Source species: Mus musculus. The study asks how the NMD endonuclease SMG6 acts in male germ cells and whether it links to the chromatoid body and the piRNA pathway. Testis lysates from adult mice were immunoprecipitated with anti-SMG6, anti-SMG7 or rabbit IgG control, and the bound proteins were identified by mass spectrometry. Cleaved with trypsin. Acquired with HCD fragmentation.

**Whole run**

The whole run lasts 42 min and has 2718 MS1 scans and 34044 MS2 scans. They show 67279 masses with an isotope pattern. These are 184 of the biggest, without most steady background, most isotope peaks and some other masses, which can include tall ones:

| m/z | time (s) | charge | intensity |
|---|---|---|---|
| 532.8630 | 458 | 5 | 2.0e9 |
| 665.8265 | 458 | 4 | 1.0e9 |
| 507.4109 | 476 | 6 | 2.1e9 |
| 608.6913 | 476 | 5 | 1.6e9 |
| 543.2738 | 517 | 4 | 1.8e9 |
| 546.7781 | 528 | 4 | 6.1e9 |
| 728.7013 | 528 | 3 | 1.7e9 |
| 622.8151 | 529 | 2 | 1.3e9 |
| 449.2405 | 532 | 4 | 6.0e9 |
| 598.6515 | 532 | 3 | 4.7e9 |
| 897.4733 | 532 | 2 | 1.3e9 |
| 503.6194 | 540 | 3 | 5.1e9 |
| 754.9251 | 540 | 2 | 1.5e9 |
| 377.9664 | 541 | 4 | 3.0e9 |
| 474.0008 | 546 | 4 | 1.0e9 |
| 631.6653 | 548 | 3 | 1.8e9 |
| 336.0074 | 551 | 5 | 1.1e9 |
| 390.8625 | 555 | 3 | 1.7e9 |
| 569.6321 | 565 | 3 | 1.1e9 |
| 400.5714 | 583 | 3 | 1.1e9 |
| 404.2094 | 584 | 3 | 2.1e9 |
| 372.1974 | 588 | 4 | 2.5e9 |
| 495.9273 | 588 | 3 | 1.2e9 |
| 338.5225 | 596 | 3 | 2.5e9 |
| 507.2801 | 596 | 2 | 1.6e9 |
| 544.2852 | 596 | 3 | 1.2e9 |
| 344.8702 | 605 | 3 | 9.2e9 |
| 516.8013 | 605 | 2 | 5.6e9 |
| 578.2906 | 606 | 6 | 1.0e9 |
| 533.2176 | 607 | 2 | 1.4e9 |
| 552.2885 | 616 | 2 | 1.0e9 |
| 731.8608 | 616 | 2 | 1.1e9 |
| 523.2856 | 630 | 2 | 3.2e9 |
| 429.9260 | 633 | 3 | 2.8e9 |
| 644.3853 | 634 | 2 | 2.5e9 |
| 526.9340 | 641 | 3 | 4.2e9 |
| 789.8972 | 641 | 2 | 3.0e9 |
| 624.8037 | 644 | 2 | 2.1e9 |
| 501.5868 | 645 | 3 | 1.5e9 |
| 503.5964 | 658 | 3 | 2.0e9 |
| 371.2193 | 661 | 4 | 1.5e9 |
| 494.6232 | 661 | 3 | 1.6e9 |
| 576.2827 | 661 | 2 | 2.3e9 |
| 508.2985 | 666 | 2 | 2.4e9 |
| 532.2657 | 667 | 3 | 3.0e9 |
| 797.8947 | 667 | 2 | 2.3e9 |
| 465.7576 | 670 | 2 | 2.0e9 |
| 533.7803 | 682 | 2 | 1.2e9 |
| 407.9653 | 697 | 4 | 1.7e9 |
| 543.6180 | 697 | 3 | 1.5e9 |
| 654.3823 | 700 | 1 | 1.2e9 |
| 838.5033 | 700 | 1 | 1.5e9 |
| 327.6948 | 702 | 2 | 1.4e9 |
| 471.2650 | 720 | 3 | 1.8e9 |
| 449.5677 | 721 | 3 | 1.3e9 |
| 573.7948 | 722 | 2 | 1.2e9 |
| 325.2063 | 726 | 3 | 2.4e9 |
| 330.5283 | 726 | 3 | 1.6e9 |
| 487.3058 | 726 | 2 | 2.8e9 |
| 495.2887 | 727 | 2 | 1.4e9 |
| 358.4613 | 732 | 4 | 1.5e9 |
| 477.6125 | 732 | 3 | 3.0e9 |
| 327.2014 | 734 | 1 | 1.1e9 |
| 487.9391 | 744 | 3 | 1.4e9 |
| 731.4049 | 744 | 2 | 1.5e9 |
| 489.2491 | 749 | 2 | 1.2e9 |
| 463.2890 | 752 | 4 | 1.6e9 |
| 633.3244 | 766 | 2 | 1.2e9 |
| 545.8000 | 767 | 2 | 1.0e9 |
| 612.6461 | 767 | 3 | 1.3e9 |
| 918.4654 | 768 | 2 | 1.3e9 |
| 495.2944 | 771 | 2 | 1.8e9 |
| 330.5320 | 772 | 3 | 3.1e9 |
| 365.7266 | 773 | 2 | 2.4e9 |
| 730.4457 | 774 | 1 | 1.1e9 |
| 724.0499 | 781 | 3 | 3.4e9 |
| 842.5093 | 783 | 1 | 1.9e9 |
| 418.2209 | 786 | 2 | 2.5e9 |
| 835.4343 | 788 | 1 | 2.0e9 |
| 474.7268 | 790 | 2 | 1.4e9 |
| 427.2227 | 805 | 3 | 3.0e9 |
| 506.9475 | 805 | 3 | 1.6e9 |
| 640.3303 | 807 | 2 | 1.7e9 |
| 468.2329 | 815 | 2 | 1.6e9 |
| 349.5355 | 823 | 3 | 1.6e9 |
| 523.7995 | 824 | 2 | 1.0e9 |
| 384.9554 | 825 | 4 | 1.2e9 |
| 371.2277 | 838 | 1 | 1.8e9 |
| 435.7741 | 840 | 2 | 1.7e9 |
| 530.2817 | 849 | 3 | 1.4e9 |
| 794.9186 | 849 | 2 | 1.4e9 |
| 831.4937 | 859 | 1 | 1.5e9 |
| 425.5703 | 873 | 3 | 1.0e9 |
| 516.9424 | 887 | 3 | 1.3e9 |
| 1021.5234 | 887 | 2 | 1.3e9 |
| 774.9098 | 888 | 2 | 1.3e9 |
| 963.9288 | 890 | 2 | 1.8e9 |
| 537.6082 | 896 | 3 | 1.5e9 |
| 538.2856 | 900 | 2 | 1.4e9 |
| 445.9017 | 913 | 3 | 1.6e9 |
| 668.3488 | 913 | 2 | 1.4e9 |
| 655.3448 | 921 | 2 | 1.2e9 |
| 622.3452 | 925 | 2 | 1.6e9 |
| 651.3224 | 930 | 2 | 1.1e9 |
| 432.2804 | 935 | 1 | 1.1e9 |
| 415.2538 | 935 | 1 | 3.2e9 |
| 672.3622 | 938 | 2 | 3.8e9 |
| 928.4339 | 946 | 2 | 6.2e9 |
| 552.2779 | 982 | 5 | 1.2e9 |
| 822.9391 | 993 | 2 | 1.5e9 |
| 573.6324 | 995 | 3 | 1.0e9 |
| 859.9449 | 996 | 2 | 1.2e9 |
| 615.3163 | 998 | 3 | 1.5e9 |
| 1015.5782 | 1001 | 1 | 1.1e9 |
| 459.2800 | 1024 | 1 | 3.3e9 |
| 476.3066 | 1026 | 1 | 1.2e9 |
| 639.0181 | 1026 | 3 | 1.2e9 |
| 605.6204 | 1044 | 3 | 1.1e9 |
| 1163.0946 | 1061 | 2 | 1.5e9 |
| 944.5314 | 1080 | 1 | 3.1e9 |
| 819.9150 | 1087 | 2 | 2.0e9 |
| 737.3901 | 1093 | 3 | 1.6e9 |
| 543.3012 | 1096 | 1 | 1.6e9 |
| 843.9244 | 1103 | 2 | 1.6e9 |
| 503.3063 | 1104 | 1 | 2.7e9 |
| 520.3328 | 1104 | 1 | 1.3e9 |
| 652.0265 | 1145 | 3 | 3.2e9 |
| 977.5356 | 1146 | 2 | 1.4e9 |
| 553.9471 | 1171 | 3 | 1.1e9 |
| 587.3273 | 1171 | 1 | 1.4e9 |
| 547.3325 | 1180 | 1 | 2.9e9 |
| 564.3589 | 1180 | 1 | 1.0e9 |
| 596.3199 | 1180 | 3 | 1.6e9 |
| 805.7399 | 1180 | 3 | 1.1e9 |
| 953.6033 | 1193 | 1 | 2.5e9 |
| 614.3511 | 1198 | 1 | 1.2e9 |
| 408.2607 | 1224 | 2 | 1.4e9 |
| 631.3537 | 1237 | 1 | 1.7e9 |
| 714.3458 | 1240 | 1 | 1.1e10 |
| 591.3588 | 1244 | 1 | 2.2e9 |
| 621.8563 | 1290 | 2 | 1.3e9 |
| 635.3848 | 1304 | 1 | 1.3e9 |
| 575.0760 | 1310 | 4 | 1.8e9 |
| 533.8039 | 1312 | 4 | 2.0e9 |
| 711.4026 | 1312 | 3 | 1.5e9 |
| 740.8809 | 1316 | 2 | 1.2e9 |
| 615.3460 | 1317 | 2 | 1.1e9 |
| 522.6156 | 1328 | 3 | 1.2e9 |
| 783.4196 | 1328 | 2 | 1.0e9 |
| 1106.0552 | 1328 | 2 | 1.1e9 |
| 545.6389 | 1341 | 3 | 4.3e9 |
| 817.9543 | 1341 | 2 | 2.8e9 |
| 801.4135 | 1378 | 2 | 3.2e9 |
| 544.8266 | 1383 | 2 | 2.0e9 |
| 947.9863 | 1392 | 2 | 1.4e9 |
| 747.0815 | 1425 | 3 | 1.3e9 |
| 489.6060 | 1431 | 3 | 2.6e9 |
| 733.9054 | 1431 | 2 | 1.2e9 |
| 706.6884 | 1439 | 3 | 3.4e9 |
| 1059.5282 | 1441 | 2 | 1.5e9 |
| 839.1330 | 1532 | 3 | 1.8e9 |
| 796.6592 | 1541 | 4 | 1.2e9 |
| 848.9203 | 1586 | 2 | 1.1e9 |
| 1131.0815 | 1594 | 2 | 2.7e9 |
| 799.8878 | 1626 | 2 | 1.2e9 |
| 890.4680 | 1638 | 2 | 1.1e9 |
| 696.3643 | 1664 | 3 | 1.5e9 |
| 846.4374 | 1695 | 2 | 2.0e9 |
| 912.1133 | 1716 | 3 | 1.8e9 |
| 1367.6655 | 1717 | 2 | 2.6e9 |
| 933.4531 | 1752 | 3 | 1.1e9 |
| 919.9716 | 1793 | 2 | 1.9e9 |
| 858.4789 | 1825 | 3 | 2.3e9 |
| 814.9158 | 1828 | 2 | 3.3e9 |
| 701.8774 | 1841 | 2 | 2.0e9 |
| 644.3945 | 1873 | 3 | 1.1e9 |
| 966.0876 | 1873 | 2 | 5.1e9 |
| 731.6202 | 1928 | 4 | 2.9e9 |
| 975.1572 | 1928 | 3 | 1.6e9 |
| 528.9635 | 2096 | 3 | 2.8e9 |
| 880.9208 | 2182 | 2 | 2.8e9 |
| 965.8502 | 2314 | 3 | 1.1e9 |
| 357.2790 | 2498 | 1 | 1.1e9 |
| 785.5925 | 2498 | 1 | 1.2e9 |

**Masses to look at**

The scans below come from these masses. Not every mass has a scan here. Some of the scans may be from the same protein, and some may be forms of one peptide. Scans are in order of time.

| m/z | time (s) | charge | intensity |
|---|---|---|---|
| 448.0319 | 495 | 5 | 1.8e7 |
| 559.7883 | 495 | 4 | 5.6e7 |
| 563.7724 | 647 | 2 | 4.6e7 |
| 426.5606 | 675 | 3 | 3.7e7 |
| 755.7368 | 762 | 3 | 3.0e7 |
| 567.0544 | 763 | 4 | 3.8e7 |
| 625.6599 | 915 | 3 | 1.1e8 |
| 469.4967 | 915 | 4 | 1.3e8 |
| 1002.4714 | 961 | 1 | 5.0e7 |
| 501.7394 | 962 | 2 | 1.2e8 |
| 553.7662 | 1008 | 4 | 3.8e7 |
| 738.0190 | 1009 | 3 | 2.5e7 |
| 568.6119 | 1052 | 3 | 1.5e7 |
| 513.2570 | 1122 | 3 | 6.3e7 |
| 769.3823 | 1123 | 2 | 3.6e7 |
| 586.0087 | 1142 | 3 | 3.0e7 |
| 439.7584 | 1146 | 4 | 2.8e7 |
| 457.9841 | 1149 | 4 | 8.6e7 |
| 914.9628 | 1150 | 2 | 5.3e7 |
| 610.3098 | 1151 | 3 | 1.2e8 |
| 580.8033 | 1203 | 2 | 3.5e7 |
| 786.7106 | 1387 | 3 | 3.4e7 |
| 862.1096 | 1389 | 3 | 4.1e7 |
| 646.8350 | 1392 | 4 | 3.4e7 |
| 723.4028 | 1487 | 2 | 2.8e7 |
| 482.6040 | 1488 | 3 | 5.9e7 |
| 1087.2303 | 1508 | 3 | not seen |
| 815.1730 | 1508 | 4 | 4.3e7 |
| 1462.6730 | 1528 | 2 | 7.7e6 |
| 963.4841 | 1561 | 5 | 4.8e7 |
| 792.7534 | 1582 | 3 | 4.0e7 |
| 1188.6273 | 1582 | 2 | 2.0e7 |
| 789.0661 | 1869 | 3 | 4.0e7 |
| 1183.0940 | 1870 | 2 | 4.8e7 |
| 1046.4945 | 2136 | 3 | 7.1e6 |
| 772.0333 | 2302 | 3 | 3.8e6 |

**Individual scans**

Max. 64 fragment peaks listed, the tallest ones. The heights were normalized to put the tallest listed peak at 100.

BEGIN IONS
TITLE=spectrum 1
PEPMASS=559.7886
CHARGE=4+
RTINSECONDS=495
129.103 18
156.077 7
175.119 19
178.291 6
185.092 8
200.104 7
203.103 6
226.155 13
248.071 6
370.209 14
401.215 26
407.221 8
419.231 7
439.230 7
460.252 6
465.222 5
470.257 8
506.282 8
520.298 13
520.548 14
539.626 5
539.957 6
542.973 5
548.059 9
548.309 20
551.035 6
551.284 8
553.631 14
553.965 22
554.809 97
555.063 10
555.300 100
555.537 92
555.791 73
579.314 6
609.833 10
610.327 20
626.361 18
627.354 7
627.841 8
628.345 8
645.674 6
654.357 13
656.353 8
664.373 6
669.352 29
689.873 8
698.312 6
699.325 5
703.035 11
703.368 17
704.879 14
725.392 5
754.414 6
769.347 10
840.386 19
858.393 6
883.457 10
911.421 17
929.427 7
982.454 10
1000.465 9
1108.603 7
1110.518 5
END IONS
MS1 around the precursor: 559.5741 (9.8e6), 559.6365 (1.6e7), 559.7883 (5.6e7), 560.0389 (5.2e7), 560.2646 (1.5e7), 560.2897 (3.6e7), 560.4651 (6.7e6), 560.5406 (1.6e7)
Likeliest peptide: ETAEREAAAAQPKEQPKPER (confidence 99%)
Assigned peaks: 175.119 = y1 | 200.104 = int. AQ | 203.103 = a2 | 226.155 = int. PK | 370.209 = y9+++ | 401.215 = y3 | 460.252 = y12+++ | 465.222 = b9++ | 506.282 = y8++ | 554.809 = y9++ | 555.537 = precursor-NH3++++ | 555.791 = precursor-NH3++++ M+1 | 609.833 = y10-H2O++ | 610.327 = y10-NH3++ | 626.361 = y5 | 645.674 = y17+++ | 654.357 = y11++ | 669.352 = y18+++ | 689.873 = y12++ | 698.312 = b6-H2O | 703.035 = y19+++ | 703.368 = y19+++ M+1 | 725.392 = y13++ | 754.414 = y6 | 769.347 = b7-H2O | 840.386 = b8-H2O | 858.393 = b8 | 883.457 = y7 | 911.421 = b9-H2O | 929.427 = b9 | 982.454 = b10-H2O | 1000.465 = b10 | 1108.603 = y9 | 1110.518 = b11-H2O

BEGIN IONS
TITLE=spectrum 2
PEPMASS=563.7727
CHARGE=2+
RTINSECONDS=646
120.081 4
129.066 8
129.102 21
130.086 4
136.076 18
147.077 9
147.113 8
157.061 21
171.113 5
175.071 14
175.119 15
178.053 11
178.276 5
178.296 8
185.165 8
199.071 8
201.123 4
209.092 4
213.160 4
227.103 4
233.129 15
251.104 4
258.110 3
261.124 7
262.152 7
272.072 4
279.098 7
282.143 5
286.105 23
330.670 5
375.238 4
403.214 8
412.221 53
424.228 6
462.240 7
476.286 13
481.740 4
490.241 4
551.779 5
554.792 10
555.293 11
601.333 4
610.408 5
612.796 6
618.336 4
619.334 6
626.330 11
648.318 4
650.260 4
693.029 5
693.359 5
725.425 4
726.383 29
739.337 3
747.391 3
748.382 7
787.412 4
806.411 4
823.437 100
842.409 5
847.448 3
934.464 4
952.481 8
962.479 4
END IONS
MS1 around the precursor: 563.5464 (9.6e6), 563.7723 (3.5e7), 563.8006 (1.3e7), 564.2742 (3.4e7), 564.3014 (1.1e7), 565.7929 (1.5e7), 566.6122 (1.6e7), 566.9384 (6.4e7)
Likeliest peptide: SSEPYSTISR (confidence 99%)
Assigned peaks: 136.076 = Y immonium | 147.077 = a2 | 157.061 = b2-H2O | 175.071 = b2 | 175.119 = y1 | 201.123 = int. IS | 209.092 = int. EP-H2O | 227.103 = int. EP | 233.129 = int. PY-CO | 251.104 = int. YS | 261.124 = int. PY | 262.152 = y2 | 286.105 = b3-H2O | 375.238 = y3 | 403.214 = y7-H2O++ | 412.221 = y7++ | 476.286 = y4 | 726.383 = y6 | 806.411 = y7-NH3 | 823.437 = y7 | 934.464 = y8-H2O | 952.481 = y8

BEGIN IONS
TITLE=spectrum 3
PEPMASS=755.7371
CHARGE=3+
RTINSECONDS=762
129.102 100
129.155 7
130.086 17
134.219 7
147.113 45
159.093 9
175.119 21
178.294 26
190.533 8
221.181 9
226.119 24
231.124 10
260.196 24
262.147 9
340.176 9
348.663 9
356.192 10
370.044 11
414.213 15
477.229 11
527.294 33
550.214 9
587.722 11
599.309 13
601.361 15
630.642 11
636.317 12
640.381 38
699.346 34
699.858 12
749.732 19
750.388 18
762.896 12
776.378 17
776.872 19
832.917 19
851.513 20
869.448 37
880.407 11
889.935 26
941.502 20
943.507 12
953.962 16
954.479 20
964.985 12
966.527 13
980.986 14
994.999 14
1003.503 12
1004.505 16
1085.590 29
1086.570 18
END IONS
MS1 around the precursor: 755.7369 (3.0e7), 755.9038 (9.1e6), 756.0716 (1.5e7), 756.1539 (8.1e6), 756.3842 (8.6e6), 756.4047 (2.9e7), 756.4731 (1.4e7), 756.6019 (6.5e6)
Likeliest peptide: RQELINDSTNKDHLNQVIK (confidence 99%)
Assigned peaks: 129.102 = y1-H2O | 130.086 = y1-NH3 | 147.113 = y1 | 260.196 = y2 | 356.192 = int. LNQ | 414.213 = b3 | 527.294 = b4 | 601.361 = y5 | 640.381 = b5 | 699.346 = b12-NH3++ | 749.732 = precursor-H2O+++ | 776.378 = b13++ | 832.917 = b14++ | 851.513 = y7 | 869.448 = b7 | 889.935 = b15++ | 953.962 = b16++ | 966.527 = y8 | 994.999 = b17-NH3++ | 1003.503 = b17++

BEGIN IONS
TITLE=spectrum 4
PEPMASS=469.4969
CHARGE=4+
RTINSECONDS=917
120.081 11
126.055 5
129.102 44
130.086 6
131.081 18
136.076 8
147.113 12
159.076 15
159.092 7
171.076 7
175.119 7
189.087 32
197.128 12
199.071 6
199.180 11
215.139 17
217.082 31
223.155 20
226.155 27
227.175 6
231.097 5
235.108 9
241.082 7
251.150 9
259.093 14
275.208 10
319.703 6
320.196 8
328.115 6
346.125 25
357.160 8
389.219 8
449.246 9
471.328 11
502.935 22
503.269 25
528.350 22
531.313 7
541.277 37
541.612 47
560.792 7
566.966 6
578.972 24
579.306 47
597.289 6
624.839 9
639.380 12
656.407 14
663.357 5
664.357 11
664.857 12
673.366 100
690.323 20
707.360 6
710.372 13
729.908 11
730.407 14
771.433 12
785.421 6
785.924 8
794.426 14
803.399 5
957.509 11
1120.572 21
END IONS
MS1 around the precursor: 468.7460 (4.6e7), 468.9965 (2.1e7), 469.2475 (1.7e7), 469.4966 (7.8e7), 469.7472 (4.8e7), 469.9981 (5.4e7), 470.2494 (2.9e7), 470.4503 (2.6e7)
Likeliest peptide: ASEEIPKYWDQGPVKK (confidence 99%)
Assigned peaks: 129.102 = y1-H2O | 130.086 = y1-NH3 | 131.081 = a2 | 136.076 = Y immonium | 147.113 = y1 | 159.076 = b2 | 159.092 = W immonium | 275.208 = y2 | 320.196 = y6-NH3++ | 328.115 = int. SEE-H2O | 346.125 = int. SEE | 389.219 = int. PKY | 449.246 = y11+++ | 471.328 = y4 | 528.350 = y5 | 560.792 = y9++ | 624.839 = y10++ | 639.380 = y6-NH3 | 656.407 = y6 | 664.357 = y11-H2O++ | 664.857 = y11-NH3++ | 673.366 = y11++ | 690.323 = int. PKYWD | 729.908 = y12++ | 730.407 = y12++ M+1 | 771.433 = y7 | 785.421 = y13-H2O++ | 785.924 = y13-H2O++ M+1 | 794.426 = y13++ | 957.509 = y8 | 1120.572 = y9

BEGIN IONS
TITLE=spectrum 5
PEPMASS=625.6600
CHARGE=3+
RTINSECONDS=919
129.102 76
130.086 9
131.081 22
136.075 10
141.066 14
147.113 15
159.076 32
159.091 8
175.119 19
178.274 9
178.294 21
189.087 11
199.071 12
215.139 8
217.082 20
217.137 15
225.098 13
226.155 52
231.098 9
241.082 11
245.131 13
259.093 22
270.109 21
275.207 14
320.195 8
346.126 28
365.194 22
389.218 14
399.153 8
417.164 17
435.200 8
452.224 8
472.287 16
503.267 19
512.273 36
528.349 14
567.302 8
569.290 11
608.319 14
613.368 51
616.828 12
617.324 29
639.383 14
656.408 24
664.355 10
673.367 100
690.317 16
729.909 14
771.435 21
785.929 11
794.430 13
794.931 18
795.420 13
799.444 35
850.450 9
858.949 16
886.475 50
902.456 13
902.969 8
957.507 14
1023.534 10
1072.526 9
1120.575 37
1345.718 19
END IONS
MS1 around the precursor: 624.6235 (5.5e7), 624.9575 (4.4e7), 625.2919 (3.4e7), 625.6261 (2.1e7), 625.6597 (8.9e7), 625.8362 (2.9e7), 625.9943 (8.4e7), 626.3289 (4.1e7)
Same neutral mass as scan 4, at another charge and at about the same time. Recurring here: that scan's y5, y6, y7, y8, y9, y11++, y12++ and y13++.
Likeliest peptide: ASEEIPKYWDQGPVKK (confidence 99%)
Assigned peaks: 129.102 = y1-H2O | 130.086 = y1-NH3 | 131.081 = a2 | 136.075 = Y immonium | 141.066 = b2-H2O | 147.113 = y1 | 159.076 = b2 | 159.091 = W immonium | 189.087 = int. SE-CO | 199.071 = int. SE-H2O | 217.082 = int. SE | 226.155 = int. PK | 231.098 = int. EE-CO | 241.082 = int. EE-H2O | 259.093 = int. EE | 270.109 = b3-H2O | 275.207 = y2 | 320.195 = y6-NH3++ | 346.126 = int. SEE | 389.218 = int. PKY | 399.153 = b4-H2O | 417.164 = b4 | 528.349 = y5 | 639.383 = y6-NH3 | 656.408 = y6 | 664.355 = y11-H2O++ | 673.367 = y11++ | 729.909 = y12++ | 771.435 = y7 | 794.430 = y13++ | 794.931 = y13++ M+1 | 858.949 = y14++ | 957.507 = y8 | 1120.575 = y9 | 1345.718 = y11

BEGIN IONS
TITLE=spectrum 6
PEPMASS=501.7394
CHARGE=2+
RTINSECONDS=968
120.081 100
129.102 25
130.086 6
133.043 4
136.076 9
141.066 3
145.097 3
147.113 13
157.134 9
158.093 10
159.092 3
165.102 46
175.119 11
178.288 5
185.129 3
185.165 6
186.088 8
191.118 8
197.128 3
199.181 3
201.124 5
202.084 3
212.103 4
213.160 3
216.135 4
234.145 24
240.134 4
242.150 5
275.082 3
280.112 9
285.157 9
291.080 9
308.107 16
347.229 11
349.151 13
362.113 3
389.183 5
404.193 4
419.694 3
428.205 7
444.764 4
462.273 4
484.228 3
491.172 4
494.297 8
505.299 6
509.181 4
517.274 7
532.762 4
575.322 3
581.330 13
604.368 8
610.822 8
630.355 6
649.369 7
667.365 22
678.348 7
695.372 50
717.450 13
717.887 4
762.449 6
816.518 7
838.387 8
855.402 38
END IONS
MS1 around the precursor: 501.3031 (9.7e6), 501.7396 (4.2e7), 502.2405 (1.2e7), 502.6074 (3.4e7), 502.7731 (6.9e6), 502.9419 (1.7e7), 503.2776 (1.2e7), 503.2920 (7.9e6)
Likeliest peptide: FC(+57.02)NSFLSK (confidence 99%)
Assigned peaks: 120.081 = F immonium | 129.102 = y1-H2O | 130.086 = y1-NH3 | 133.043 = C(cam) immonium | 147.113 = y1 | 201.124 = int. LS | 202.084 = int. NS | 216.135 = y2-H2O | 234.145 = y2 | 275.082 = int. C(+57.02)N | 280.112 = a2 | 308.107 = b2 | 347.229 = y3 | 349.151 = int. NSF | 362.113 = int. C(+57.02)NS | 419.694 = y7-NH3++ | 428.205 = y7++ | 491.172 = b4-H2O | 494.297 = y4 | 509.181 = b4 | 581.330 = y5 | 678.348 = y6-NH3 | 695.372 = y6 | 855.402 = y7
Probably mixed in: NAVIVALSSK, charge 2, m/z 501.30; its peaks: 186.088 = b2 | 285.157 = b3 | 505.299 = y5 | 604.368 = y6 | 717.450 = y7 | 816.518 = y8

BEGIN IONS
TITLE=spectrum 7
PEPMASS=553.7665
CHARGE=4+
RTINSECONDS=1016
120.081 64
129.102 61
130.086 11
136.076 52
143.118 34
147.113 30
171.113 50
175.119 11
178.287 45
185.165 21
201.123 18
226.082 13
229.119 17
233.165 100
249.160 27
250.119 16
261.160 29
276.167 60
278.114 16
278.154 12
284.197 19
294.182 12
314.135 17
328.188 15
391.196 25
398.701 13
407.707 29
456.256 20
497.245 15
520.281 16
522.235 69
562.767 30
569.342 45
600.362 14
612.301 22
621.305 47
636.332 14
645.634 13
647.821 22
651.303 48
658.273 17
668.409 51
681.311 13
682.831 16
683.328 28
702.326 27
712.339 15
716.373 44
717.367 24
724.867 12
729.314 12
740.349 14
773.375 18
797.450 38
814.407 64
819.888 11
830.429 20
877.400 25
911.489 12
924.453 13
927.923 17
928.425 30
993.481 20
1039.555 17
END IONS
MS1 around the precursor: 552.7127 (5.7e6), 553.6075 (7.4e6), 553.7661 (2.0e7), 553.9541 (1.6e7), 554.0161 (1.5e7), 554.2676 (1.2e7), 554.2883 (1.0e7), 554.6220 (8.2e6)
Likeliest peptide: LFPTDSQEAVMYKGEHTMK (confidence 99%)
Assigned peaks: 120.081 = F immonium | 129.102 = y1-H2O | 130.086 = y1-NH3 | 136.076 = Y immonium | 147.113 = y1 | 233.165 = a2 | 250.119 = y4-NH3++ | 261.160 = b2 | 278.154 = y2 | 314.135 = int. PTD | 497.245 = y8++ | 562.767 = y9++ | 612.301 = y10++ | 645.634 = b17+++ | 647.821 = y11++ | 651.303 = y17+++ | 658.273 = int. PTDSQE | 702.326 = y6 | 712.339 = y12++ | 819.888 = y14++ | 830.429 = y7 | 877.400 = y15++ | 927.923 = y16++ | 928.425 = y16++ M+1 | 993.481 = y8
Probably mixed in: IRADIVENQVMDTR, charge 3, m/z 553.95; its peaks: 175.119 = y1 | 276.167 = y2 | 391.196 = y3 | 456.256 = b4 | 522.235 = y4 | 569.342 = b5 | 621.305 = y5 | 668.409 = b6 | 797.450 = b7 | 1039.555 = b9

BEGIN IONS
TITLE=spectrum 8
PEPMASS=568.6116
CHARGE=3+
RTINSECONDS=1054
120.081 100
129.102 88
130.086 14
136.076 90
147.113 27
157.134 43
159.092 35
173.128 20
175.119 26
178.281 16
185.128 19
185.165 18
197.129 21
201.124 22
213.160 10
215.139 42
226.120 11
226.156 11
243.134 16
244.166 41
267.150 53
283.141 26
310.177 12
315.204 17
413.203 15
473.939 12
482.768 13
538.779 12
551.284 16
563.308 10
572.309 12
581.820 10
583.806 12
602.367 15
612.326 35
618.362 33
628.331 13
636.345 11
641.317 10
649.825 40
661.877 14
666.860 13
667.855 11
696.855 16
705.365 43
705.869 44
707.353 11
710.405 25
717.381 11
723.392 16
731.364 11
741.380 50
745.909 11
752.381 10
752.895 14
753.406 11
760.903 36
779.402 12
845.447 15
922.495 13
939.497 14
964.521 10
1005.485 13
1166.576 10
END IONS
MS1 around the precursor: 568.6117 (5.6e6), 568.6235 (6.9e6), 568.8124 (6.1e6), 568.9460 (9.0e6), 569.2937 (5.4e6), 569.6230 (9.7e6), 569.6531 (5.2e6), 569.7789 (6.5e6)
Likeliest peptide: EIYPGQFQPSLC(+57.02)HK (confidence 90%)
Assigned peaks: 120.081 = F immonium | 129.102 = y1-H2O | 130.086 = y1-NH3 | 136.076 = Y immonium | 147.113 = y1 | 215.139 = a2 | 243.134 = b2 | 267.150 = y2-NH3 | 283.141 = int. PGQ | 641.317 = y11-NH3++ | 649.825 = y11++ | 731.364 = y12++ | 741.380 = y6

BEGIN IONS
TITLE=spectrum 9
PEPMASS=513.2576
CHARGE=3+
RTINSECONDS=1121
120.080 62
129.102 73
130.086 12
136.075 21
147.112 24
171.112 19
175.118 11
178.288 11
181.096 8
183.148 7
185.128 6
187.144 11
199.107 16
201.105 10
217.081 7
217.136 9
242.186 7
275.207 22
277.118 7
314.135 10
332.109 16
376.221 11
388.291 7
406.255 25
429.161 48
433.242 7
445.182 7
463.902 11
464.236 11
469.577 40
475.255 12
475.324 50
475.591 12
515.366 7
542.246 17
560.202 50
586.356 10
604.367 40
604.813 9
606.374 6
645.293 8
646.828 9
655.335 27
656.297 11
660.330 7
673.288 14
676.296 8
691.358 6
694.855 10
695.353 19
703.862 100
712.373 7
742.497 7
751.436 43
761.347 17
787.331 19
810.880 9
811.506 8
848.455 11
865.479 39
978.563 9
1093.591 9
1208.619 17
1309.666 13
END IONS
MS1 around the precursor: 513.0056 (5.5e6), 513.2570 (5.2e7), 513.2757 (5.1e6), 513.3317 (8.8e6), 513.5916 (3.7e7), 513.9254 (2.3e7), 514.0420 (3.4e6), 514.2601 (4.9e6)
Likeliest peptide: MPTDDINFESLKK (confidence 99%)
Assigned peaks: 120.080 = F immonium | 129.102 = y1-H2O | 130.086 = y1-NH3 | 147.112 = y1 | 171.112 = int. PT-CO | 181.096 = int. PT-H2O | 199.107 = int. PT | 201.105 = a2 | 217.081 = int. TD | 242.186 = int. LK | 275.207 = y2 | 277.118 = int. FE | 314.135 = int. PTD | 332.109 = int. TDD | 376.221 = y6++ | 388.291 = y3 | 429.161 = int. PTDD | 433.242 = y7++ | 469.577 = y12+++ | 475.324 = y4 | 542.246 = int. PTDDI | 560.202 = b5 | 586.356 = y5-H2O | 604.367 = y5 | 604.813 = y10++ | 645.293 = a6 | 646.828 = y11-NH3++ | 655.335 = y11++ | 673.288 = b6 | 694.855 = y12-H2O++ | 695.353 = y12-NH3++ | 703.862 = y12++ | 751.436 = y6 | 787.331 = b7 | 848.455 = y7-NH3 | 865.479 = y7 | 978.563 = y8 | 1093.591 = y9 | 1208.619 = y10 | 1309.666 = y11

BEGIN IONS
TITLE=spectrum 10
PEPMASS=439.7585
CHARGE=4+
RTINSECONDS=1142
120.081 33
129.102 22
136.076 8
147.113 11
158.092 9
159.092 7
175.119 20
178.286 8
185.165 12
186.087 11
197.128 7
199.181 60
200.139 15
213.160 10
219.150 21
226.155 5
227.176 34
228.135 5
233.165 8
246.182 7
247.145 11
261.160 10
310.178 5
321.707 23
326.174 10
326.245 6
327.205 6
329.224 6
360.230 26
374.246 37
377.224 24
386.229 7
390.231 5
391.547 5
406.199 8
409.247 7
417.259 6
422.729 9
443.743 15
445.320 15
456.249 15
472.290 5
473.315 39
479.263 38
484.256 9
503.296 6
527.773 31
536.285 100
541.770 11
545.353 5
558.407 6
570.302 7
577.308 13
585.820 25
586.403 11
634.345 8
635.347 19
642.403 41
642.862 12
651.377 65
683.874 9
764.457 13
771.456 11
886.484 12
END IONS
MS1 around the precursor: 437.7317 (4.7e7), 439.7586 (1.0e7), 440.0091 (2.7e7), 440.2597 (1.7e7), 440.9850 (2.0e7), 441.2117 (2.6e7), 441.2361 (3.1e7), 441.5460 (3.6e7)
Likeliest peptide: ILFVLVNADEPKNKR (confidence 99%)
Assigned peaks: 120.081 = F immonium | 158.092 = y1-NH3 | 175.119 = y1 | 185.165 = int. VL-CO | 186.087 = int. NA | 199.181 = a2 | 213.160 = int. VL | 219.150 = int. FV-CO | 226.155 = int. PK | 227.176 = b2 | 233.165 = int. LF-CO | 247.145 = int. FV | 261.160 = int. LF | 321.707 = y5++ | 327.205 = int. LVN | 360.230 = int. LFV | 374.246 = b3 | 377.224 = y6-H2O++ | 386.229 = y6++ | 417.259 = y3 | 443.743 = y7++ | 445.320 = a4 | 473.315 = b4 | 479.263 = y8++ | 527.773 = y9-NH3++ | 536.285 = y9++ | 545.353 = y4 | 558.407 = a5 | 577.308 = y10-NH3++ | 585.820 = y10++ | 586.403 = b5 | 642.403 = y5 | 771.456 = y6 | 886.484 = y7

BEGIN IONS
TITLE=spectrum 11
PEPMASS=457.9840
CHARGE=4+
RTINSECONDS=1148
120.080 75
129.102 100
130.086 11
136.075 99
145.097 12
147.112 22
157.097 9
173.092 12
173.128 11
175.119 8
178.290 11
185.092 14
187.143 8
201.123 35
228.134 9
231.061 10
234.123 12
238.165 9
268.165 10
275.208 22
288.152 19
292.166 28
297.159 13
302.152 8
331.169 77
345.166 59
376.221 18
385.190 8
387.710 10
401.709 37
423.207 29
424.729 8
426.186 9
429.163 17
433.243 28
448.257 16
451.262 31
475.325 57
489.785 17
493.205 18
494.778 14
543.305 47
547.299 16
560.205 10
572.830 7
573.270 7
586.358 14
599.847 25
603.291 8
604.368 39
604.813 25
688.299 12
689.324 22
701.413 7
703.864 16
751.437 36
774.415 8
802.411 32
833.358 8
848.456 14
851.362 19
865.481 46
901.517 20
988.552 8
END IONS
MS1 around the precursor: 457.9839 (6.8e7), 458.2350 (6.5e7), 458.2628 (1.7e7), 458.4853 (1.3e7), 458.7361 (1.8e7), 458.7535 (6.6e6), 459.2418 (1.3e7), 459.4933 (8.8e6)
Relative to scan 9, this peptide measures about 291.16 Da heavier. The peaks in common include scan 9's y4, y5, y6, y6++, y7, y7++, y10++ and y12++. Moved by the same mass: scan 9's b5 to 851.362 (b7 here).
Likeliest peptide: YKMPTDDINFESLKK (confidence 99%)
Assigned peaks: 120.080 = F immonium | 129.102 = y1-H2O | 130.086 = y1-NH3 | 136.075 = Y immonium | 147.112 = y1 | 173.128 = int. SL-CO | 201.123 = int. SL | 228.134 = int. IN | 231.061 = int. DD | 238.165 = y4++ | 275.208 = y2 | 292.166 = b2 | 302.152 = b5-H2O++ | 376.221 = y6++ | 423.207 = b3 | 424.729 = y7-NH3++ | 426.186 = b7++ | 429.163 = int. PTDD | 433.243 = y7++ | 475.325 = y4 | 489.785 = y8++ | 547.299 = y9++ | 586.358 = y5-H2O | 604.368 = y5 | 604.813 = y10++ | 703.864 = y12++ | 751.437 = y6 | 833.358 = b7-H2O | 848.456 = y7-NH3 | 851.362 = b7 | 865.481 = y7

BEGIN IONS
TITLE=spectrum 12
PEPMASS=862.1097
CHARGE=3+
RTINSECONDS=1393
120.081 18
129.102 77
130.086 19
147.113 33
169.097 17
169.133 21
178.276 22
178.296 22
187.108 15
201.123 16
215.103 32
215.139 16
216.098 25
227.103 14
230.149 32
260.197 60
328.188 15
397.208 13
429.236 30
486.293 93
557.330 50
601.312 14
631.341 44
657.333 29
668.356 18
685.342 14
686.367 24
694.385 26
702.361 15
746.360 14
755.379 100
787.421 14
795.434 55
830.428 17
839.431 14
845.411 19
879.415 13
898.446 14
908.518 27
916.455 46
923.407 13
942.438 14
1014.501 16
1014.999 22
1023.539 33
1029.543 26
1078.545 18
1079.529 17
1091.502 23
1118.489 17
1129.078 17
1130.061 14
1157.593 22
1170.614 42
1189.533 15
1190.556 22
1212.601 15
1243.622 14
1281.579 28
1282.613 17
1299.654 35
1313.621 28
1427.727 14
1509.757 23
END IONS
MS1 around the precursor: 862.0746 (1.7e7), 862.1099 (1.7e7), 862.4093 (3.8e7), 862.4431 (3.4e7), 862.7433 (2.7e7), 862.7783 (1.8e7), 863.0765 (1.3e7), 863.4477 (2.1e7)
Likeliest peptide: VDITKETELQQEFDITHAPELK (confidence 99%)
Assigned peaks: 120.081 = F immonium | 129.102 = y1-H2O | 130.086 = y1-NH3 | 147.113 = y1 | 169.097 = int. AP | 187.108 = a2 | 215.103 = b2 | 215.139 = int. IT | 227.103 = int. PE | 230.149 = int. TK | 260.197 = y2 | 328.188 = b3 | 429.236 = b4 | 486.293 = y4 | 557.330 = b5 | 668.356 = b6-H2O | 686.367 = b6 | 694.385 = y6 | 787.421 = b7 | 795.434 = y7 | 898.446 = b8-H2O | 908.518 = y8 | 916.455 = b8 | 1014.501 = b17++ | 1014.999 = b17++ M+1 | 1023.539 = y9 | 1029.543 = b9 | 1078.545 = y18++ | 1129.078 = y19++ | 1157.593 = b10 | 1170.614 = y10 | 1282.613 = y11-NH3 | 1299.654 = y11 | 1427.727 = y12

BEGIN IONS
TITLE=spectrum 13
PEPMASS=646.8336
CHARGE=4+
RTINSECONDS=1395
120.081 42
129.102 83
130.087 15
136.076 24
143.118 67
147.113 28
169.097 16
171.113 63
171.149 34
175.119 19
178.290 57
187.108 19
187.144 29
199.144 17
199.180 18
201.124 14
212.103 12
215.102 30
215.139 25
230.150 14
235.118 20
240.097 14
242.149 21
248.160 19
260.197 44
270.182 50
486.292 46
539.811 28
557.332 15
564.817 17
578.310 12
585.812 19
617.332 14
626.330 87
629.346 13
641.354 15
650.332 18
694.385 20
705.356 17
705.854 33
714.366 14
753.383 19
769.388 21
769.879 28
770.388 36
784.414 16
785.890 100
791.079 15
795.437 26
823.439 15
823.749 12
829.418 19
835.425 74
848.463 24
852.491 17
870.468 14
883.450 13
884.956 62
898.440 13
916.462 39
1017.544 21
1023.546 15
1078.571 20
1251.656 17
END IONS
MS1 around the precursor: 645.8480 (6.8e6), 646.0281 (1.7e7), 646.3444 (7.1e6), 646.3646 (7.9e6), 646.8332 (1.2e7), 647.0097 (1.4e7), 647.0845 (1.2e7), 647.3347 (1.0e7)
The same neutral mass as scan 12, in a different charge state and at about the same time. The peaks in common include that scan's b5, b8, y1, y2, y4, y6, y7 and y9.
Likeliest peptide: VDITKETELQQEFDITHAPELK (confidence 99%)
Assigned peaks: 120.081 = F immonium | 129.102 = y1-H2O | 130.087 = y1-NH3 | 147.113 = y1 | 187.108 = a2 | 215.102 = b2 | 260.197 = y2 | 486.292 = y4 | 557.332 = b5 | 585.812 = y10++ | 650.332 = y11++ | 694.385 = y6 | 705.356 = y12-H2O++ | 705.854 = y12-NH3++ | 714.366 = y12++ | 769.388 = y13-H2O++ | 769.879 = y13-NH3++ | 770.388 = b7-NH3 | 795.437 = y7 | 916.462 = b8 | 1023.546 = y9

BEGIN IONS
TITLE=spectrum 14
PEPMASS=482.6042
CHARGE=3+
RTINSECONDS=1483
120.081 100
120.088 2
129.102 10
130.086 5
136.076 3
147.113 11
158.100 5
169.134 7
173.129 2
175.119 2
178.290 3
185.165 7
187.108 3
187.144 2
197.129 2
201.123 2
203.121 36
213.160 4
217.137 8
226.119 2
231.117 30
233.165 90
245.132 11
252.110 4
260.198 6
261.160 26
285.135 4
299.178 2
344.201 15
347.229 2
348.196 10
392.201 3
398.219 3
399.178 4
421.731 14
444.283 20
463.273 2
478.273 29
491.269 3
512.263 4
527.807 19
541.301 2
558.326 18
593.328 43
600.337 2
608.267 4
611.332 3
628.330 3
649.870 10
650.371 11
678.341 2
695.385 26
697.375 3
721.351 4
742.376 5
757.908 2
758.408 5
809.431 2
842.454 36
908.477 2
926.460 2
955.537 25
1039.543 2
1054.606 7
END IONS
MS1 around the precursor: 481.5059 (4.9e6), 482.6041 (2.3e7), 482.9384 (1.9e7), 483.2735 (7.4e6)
Likeliest peptide: FLMVIFHNPSLK (confidence 99%)
Assigned peaks: 120.081 = F immonium | 129.102 = y1-H2O | 130.086 = y1-NH3 | 147.113 = y1 | 173.129 = int. SL-CO | 185.165 = int. VI-CO | 201.123 = int. SL | 203.121 = int. MV-CO | 213.160 = int. VI | 217.137 = int. LM-CO | 231.117 = int. MV | 233.165 = a2 | 245.132 = int. LM | 252.110 = int. HN | 260.198 = y2 | 261.160 = b2 | 285.135 = int. FH | 344.201 = int. LMV | 347.229 = y3 | 348.196 = y6++ | 392.201 = b3 | 398.219 = int. IFH | 399.178 = int. FHN | 421.731 = y7++ | 444.283 = y4 | 463.273 = a4 | 478.273 = y8++ | 491.269 = b4 | 512.263 = int. IFHN | 527.807 = y9++ | 541.301 = y5-NH3 | 558.326 = y5 | 593.328 = y10++ | 649.870 = y11++ | 650.371 = y11++ M+1 | 695.385 = y6 | 842.454 = y7 | 955.537 = y8 | 1054.606 = y9

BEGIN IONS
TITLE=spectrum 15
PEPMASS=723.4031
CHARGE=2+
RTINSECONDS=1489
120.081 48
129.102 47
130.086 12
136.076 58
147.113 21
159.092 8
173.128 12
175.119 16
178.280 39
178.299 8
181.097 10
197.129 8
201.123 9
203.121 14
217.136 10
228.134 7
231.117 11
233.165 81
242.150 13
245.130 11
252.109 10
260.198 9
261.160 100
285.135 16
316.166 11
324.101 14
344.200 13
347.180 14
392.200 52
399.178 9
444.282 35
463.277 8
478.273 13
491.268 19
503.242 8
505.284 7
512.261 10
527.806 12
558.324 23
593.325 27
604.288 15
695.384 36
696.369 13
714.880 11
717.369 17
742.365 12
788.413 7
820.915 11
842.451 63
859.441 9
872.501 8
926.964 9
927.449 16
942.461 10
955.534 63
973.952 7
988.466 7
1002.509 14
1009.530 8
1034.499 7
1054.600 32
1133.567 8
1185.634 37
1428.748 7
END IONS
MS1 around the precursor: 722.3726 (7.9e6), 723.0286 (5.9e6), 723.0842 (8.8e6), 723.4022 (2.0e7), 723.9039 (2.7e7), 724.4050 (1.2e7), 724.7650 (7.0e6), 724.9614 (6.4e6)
Same neutral mass as scan 14, at another charge and at about the same time. Shared peaks include that scan's y5, y6, y7, y8, y8++, y9, y9++ and y10++.
Likeliest peptide: FLMVIFHNPSLK (confidence 99%)
Assigned peaks: 120.081 = F immonium | 129.102 = y1-H2O | 130.086 = y1-NH3 | 147.113 = y1 | 173.128 = int. SL-CO | 201.123 = int. SL | 203.121 = int. MV-CO | 217.136 = int. LM-CO | 231.117 = int. MV | 233.165 = a2 | 245.130 = int. LM | 252.109 = int. HN | 260.198 = y2 | 261.160 = b2 | 285.135 = int. FH | 344.200 = int. LMV | 392.200 = b3 | 399.178 = int. FHN | 444.282 = y4 | 463.277 = a4 | 478.273 = y8++ | 491.268 = b4 | 512.261 = int. IFHN | 527.806 = y9++ | 558.324 = y5 | 593.325 = y10++ | 695.384 = y6 | 842.451 = y7 | 955.534 = y8 | 1054.600 = y9 | 1185.634 = y10

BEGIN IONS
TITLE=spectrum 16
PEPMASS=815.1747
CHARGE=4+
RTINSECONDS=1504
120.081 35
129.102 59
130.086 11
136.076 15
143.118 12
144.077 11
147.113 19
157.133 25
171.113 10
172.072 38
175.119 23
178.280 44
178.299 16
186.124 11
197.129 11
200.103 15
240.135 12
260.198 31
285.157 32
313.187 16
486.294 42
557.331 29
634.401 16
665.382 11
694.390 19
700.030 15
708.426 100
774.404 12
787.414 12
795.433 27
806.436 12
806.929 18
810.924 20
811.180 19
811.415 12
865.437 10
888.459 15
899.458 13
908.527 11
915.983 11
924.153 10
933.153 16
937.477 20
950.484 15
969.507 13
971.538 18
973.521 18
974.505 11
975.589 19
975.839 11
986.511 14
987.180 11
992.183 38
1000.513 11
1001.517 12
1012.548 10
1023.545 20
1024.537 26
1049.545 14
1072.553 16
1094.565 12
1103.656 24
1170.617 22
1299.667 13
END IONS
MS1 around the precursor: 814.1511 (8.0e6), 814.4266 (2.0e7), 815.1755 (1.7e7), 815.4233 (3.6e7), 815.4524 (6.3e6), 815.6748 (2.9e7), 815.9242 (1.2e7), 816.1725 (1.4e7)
Compared with scan 12, the neutral mass is about 673.36 Da heavier. Shared peaks include that scan's y2, y4, y6, y7, y8, y9, y10 and y11. Moved by the same mass: that scan's b2 to 888.459 (b9 here).
Likeliest peptide: NGLGFGKVDITKETELQQEFDITHAPELK (confidence 99%)
Assigned peaks: 120.081 = F immonium | 129.102 = y1-H2O | 130.086 = y1-NH3 | 144.077 = a2 | 147.113 = y1 | 172.072 = b2 | 260.198 = y2 | 285.157 = b3 | 486.294 = y4 | 557.331 = y5 | 694.390 = y6 | 795.433 = y7 | 810.924 = precursor-NH3++++ | 811.180 = precursor-NH3++++ M+1 | 888.459 = b9 | 899.458 = y15++ | 908.527 = y8 | 915.983 = b17++ | 1023.545 = y9 | 1170.617 = y10 | 1299.667 = y11

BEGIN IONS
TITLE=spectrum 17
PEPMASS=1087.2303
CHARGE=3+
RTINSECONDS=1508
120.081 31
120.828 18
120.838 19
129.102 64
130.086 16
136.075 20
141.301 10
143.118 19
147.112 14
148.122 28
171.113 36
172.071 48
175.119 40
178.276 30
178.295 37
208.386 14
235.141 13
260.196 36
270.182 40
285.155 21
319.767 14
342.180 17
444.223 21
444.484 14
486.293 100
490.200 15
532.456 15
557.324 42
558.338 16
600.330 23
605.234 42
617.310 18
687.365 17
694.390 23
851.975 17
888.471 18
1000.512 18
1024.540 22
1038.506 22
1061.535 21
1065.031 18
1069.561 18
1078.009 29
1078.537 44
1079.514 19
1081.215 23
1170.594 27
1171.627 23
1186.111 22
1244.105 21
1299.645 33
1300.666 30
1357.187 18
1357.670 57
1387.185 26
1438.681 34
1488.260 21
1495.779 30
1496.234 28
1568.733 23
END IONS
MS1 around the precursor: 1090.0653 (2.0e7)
Likeliest peptide: NGLGFGKVDITKETELQQEFDITHAPELK at M+2 (confidence 90%)
Assigned peaks: 120.081 = F immonium | 129.102 = y1-H2O | 130.086 = y1-NH3 | 147.112 = y1 | 172.071 = b2 | 235.141 = y4-NH3++ | 260.196 = y2 | 285.155 = b3 | 342.180 = b4 | 486.293 = y4 | 557.324 = y5 | 694.390 = y6 | 888.471 = b9 | 1069.561 = y18-H2O++ | 1078.537 = y18++ | 1170.594 = y10 | 1299.645 = y11

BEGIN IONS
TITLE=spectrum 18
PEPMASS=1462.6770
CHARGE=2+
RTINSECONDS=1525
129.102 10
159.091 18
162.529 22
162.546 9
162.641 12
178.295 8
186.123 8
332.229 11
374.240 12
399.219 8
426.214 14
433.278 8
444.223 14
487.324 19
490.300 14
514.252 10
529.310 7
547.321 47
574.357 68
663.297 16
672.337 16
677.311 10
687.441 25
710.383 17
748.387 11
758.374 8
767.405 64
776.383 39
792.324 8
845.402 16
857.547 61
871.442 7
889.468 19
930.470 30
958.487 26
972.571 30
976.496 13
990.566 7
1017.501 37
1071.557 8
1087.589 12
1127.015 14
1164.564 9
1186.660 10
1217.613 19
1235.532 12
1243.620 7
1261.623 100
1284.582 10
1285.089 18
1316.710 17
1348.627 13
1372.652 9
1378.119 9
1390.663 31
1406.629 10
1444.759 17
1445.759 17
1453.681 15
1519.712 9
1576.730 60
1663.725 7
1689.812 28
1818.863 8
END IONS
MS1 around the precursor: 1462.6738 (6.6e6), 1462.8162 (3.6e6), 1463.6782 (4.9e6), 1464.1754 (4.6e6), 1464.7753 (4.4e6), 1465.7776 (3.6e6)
Likeliest peptide: IGWSLDSC(+57.02)STQLGEEPFSYGYGGTGKK (confidence 99%)
Assigned peaks: 129.102 = y1-H2O | 159.091 = W immonium | 186.123 = int. GK | 332.229 = y3 | 426.214 = b4-H2O | 433.278 = y4 | 444.223 = b4 | 490.300 = y5 | 529.310 = y6-H2O | 547.321 = y6 | 672.337 = b6 | 710.383 = y7 | 767.405 = y8 | 845.402 = y16++ | 930.470 = y9 | 1017.501 = y10 | 1127.015 = y21++ | 1164.564 = y11 | 1235.532 = b11 | 1243.620 = y12-H2O | 1261.623 = y12 | 1284.582 = y24++ | 1285.089 = y24++ M+1 | 1348.627 = b12 | 1372.652 = y13-H2O | 1390.663 = y13 | 1453.681 = precursor-H2O++ | 1519.712 = y14 | 1576.730 = y15 | 1663.725 = b15 | 1689.812 = y16

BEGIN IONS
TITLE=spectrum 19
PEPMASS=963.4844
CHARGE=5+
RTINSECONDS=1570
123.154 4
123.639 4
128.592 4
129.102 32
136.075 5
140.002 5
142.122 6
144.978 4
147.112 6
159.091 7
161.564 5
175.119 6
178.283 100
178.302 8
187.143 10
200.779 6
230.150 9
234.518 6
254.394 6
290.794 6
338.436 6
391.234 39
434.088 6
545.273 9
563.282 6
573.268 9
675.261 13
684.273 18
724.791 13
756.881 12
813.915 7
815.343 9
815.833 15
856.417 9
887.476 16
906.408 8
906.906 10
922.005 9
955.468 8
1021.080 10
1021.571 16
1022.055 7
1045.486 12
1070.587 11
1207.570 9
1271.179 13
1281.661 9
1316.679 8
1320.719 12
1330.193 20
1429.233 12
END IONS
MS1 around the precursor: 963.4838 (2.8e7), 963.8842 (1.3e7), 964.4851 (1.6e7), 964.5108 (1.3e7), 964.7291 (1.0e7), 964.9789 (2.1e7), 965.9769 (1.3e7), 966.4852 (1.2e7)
Likeliest peptide: none found

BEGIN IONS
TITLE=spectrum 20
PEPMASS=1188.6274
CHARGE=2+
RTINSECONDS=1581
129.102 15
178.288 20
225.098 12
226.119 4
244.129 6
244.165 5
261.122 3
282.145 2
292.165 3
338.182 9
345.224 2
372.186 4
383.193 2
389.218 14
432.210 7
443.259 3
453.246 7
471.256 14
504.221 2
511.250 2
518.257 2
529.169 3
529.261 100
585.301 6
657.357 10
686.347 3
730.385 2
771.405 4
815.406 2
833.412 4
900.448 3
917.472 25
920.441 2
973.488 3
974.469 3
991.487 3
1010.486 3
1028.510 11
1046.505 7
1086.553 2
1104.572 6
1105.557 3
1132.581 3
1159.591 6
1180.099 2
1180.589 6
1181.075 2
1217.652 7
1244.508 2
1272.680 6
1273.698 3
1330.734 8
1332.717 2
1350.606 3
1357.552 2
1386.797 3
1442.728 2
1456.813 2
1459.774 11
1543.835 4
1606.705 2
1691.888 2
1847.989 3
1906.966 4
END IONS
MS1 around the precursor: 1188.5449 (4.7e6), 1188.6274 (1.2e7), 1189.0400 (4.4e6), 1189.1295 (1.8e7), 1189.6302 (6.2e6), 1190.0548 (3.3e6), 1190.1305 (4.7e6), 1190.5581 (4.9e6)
Likeliest peptide: GADKVNTFSALLLEPYKPPSTQ (confidence 99%)
Assigned peaks: 244.129 = int. DK | 261.122 = int. PY | 282.145 = int. PPS | 292.165 = int. YK | 372.186 = b4 | 383.193 = int. PPST | 389.218 = int. PYK | 432.210 = y4 | 443.259 = a5 | 453.246 = b5-H2O | 471.256 = b5 | 511.250 = y5-H2O | 518.257 = int. EPYK | 529.261 = y5 | 585.301 = b6 | 657.357 = y6 | 686.347 = b7 | 730.385 = b14++ | 815.406 = b8-H2O | 833.412 = b8 | 900.448 = y8-NH3 | 917.472 = y8 | 920.441 = b9 | 973.488 = b10-H2O | 974.469 = b10-NH3 | 991.487 = b10 | 1028.510 = y9-H2O | 1046.505 = y9 | 1086.553 = b11-H2O | 1104.572 = b11 | 1159.591 = y10 | 1180.099 = precursor-NH3++ | 1217.652 = b12 | 1272.680 = y11 | 1330.734 = b13 | 1442.728 = b14-NH3 | 1456.813 = y13 | 1459.774 = b14 | 1543.835 = y14 | 1847.989 = b17

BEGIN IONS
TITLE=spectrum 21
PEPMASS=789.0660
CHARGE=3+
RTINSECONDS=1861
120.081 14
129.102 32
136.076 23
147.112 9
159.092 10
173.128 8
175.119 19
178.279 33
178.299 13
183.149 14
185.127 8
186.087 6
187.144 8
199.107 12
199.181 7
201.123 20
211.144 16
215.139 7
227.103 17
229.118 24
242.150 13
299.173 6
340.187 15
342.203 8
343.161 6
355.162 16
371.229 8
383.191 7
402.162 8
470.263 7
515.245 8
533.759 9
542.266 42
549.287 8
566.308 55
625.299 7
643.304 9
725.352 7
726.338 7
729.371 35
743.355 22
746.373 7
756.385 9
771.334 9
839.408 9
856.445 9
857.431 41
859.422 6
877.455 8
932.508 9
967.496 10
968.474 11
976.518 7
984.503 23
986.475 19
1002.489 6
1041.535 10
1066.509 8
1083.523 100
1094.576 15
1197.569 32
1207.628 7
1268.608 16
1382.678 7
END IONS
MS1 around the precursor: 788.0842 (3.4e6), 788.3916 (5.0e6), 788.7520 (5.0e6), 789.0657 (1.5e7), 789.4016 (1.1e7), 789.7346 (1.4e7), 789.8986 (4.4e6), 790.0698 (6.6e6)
Likeliest peptide: IDITANDIQLANPEQYPFFR (confidence 99%)
Assigned peaks: 120.081 = F immonium | 136.076 = Y immonium | 175.119 = y1 | 185.127 = int. LA | 186.087 = int. AN | 187.144 = int. IT-CO | 199.107 = int. PE-CO | 201.123 = a2 | 215.139 = int. IT | 227.103 = int. PE | 229.118 = b2 | 242.150 = int. IQ | 299.173 = int. LAN | 342.203 = b3 | 343.161 = int. NDI | 355.162 = int. PEQ | 402.162 = int. TAND | 470.263 = int. DIQL | 533.759 = y8-NH3++ | 542.266 = y8++ | 549.287 = y4-NH3 | 566.308 = y4 | 725.352 = b7-H2O | 729.371 = y5 | 743.355 = b7 | 746.373 = y12-H2O++ | 839.408 = b8-NH3 | 856.445 = b8 | 857.431 = y6 | 984.503 = b9 | 986.475 = y7 | 1066.509 = y8-NH3 | 1083.523 = y8 | 1197.569 = y9 | 1268.608 = y10

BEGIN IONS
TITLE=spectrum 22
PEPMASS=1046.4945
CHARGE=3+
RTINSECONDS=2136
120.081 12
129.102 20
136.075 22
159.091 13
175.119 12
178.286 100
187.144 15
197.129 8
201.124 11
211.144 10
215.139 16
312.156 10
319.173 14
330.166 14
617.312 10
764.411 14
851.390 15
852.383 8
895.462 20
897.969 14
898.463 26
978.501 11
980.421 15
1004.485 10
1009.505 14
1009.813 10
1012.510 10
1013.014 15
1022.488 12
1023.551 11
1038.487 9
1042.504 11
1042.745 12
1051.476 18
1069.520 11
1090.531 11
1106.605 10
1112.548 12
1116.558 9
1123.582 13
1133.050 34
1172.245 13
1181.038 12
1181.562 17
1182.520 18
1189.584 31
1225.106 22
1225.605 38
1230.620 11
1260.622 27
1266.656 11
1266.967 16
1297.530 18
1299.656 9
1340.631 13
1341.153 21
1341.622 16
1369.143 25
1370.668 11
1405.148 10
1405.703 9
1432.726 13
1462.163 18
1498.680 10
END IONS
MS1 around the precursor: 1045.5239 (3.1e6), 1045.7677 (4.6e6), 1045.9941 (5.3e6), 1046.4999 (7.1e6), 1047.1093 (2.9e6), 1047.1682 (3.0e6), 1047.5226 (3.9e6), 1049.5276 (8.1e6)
Likeliest peptide: LTDAGC(+57.02)AALGALRELQSLDMAEC(+57.02)C(+57.02)LVSGR (confidence 90%)
Assigned peaks: 175.119 = y1 | 187.144 = a2 | 197.129 = b2-H2O | 215.139 = b2 | 312.156 = b3-H2O | 319.173 = y3 | 330.166 = b3 | 851.390 = y7 | 978.501 = b19++ | 980.421 = y8 | 1051.476 = y9 | 1133.050 = y20++ | 1182.520 = y10 | 1189.584 = y21++ | 1225.106 = y22++ | 1225.605 = y22++ M+1 | 1260.622 = y23++ | 1297.530 = y11 | 1340.631 = y24++ | 1369.143 = y25++ | 1462.163 = y27++

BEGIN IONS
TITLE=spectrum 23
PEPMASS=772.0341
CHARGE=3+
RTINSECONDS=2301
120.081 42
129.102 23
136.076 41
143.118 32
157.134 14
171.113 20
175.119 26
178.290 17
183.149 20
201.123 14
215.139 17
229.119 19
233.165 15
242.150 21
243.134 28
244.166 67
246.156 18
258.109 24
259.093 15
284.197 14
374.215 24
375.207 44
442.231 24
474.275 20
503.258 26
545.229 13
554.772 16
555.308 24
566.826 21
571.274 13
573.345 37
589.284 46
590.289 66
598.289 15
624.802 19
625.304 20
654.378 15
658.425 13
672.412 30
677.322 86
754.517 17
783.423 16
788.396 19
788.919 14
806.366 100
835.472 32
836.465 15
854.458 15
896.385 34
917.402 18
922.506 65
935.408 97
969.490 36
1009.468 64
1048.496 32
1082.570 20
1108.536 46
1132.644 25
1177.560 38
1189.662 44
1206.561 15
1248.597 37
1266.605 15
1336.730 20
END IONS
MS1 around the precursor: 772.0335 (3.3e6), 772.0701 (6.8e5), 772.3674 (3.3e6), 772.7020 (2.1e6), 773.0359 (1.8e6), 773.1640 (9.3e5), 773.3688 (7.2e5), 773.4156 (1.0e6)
Likeliest peptide: (+42.01)-MEELVHDLVSALEESSEQAR (confidence 99%)
Assigned peaks: 175.119 = y1 | 201.123 = int. DL-CO | 215.139 = int. EL-CO | 229.119 = int. DL | 243.134 = int. EL | 246.156 = y2 | 258.109 = int. EQ | 259.093 = int. EE | 374.215 = y3 | 503.258 = y4 | 545.229 = b4 | 554.772 = b9++ | 589.284 = b10-H2O++ | 590.289 = y5 | 598.289 = b10++ | 624.802 = b11-H2O++ | 625.304 = b11-H2O++ M+1 | 677.322 = y6 | 806.366 = y7 | 896.385 = b7 | 917.402 = y8-H2O | 935.408 = y8 | 1009.468 = b8 | 1048.496 = y9 | 1108.536 = b9 | 1177.560 = b10-H2O | 1206.561 = y11 | 1248.597 = b11-H2O | 1266.605 = b11
Probably mixed in: GLIDGVVEADLVEALQEFGPISYVVVMPK, charge 4, m/z 772.66; its peaks: 171.113 = b2 | 244.166 = y2 | 284.197 = b3 | 375.207 = y3 | 474.275 = y4 | 573.345 = y5 | 654.378 = b7 | 672.412 = y6 | 783.423 = b8 | 835.472 = y7 | 854.458 = b9 | 922.506 = y8 | 969.490 = b10 | 1082.570 = b11 | 1132.644 = y10 | 1189.662 = y11 | 1336.730 = y12

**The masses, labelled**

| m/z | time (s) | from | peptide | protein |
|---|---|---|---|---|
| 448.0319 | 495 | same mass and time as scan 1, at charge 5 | ETAEREAAAAQPKEQPKPER | Pdilt |
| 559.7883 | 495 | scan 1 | ETAEREAAAAQPKEQPKPER | Pdilt |
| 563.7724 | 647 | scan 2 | SSEPYSTISR | Pdilt |
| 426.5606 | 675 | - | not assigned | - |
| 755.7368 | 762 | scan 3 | RQELINDSTNKDHLNQVIK | Pdilt |
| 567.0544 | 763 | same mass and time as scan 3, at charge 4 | RQELINDSTNKDHLNQVIK | Pdilt |
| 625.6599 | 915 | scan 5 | ASEEIPKYWDQGPVKK | Pdilt |
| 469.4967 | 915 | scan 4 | ASEEIPKYWDQGPVKK | Pdilt |
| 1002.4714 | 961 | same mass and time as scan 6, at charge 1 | FC(+57.02)NSFLSK | Pdilt |
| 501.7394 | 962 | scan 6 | FC(+57.02)NSFLSK | Pdilt |
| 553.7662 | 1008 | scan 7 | LFPTDSQEAVMYKGEHTMK | Pdilt |
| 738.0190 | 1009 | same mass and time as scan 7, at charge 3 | LFPTDSQEAVMYKGEHTMK | Pdilt |
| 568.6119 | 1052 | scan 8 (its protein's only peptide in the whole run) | EIYPGQFQPSLC(+57.02)HK | Sirt1 (rests on one peptide) |
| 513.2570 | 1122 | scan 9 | MPTDDINFESLKK | Pdilt |
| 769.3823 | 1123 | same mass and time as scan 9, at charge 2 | MPTDDINFESLKK | Pdilt |
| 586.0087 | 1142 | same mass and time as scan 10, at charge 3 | ILFVLVNADEPKNKR | Pdilt |
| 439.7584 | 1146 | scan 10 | ILFVLVNADEPKNKR | Pdilt |
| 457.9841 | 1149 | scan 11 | YKMPTDDINFESLKK | Pdilt |
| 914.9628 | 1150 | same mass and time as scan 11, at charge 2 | YKMPTDDINFESLKK | Pdilt |
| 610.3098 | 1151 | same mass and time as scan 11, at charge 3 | YKMPTDDINFESLKK | Pdilt |
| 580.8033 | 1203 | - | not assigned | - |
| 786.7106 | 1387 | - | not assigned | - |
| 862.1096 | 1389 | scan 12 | VDITKETELQQEFDITHAPELK | Pdilt |
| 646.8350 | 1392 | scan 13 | VDITKETELQQEFDITHAPELK | Pdilt |
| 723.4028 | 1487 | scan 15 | FLMVIFHNPSLK | Pdilt |
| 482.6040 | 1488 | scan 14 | FLMVIFHNPSLK | Pdilt |
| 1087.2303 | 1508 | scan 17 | NGLGFGKVDITKETELQQEFDITHAPELK at M+2 | Pdilt |
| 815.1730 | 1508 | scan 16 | NGLGFGKVDITKETELQQEFDITHAPELK | Pdilt |
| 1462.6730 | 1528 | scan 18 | IGWSLDSC(+57.02)STQLGEEPFSYGYGGTGKK | Hnrnpul1 |
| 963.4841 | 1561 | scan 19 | not assigned | - |
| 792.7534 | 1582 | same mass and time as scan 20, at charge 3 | GADKVNTFSALLLEPYKPPSTQ | Get3 |
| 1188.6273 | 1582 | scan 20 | GADKVNTFSALLLEPYKPPSTQ | Get3 |
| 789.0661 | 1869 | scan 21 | IDITANDIQLANPEQYPFFR | Pdilt |
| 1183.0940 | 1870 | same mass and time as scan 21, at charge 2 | IDITANDIQLANPEQYPFFR | Pdilt |
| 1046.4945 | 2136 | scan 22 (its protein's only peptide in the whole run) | LTDAGC(+57.02)AALGALRELQSLDMAEC(+57.02)C(+57.02)LVSGR | Fbxl9 (rests on one peptide) |
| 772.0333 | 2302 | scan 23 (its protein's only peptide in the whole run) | (+42.01)-MEELVHDLVSALEESSEQAR | Gpatch2 (rests on one peptide) |

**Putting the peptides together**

- Scans 1, 2, 3, 4, 5, 6, 7, 9, 10, 11, 12, 13, 14, 15, 16, 17 and 21: 13 peptides of Protein disulfide-isomerase-like protein of the testis (Pdilt, Q9DAN1). These scans cover residues 59-70, 91-119, 230-248, 282-291, 304-318, 344-366, 373-388, 442-480 and 561-580 of its 588 residues.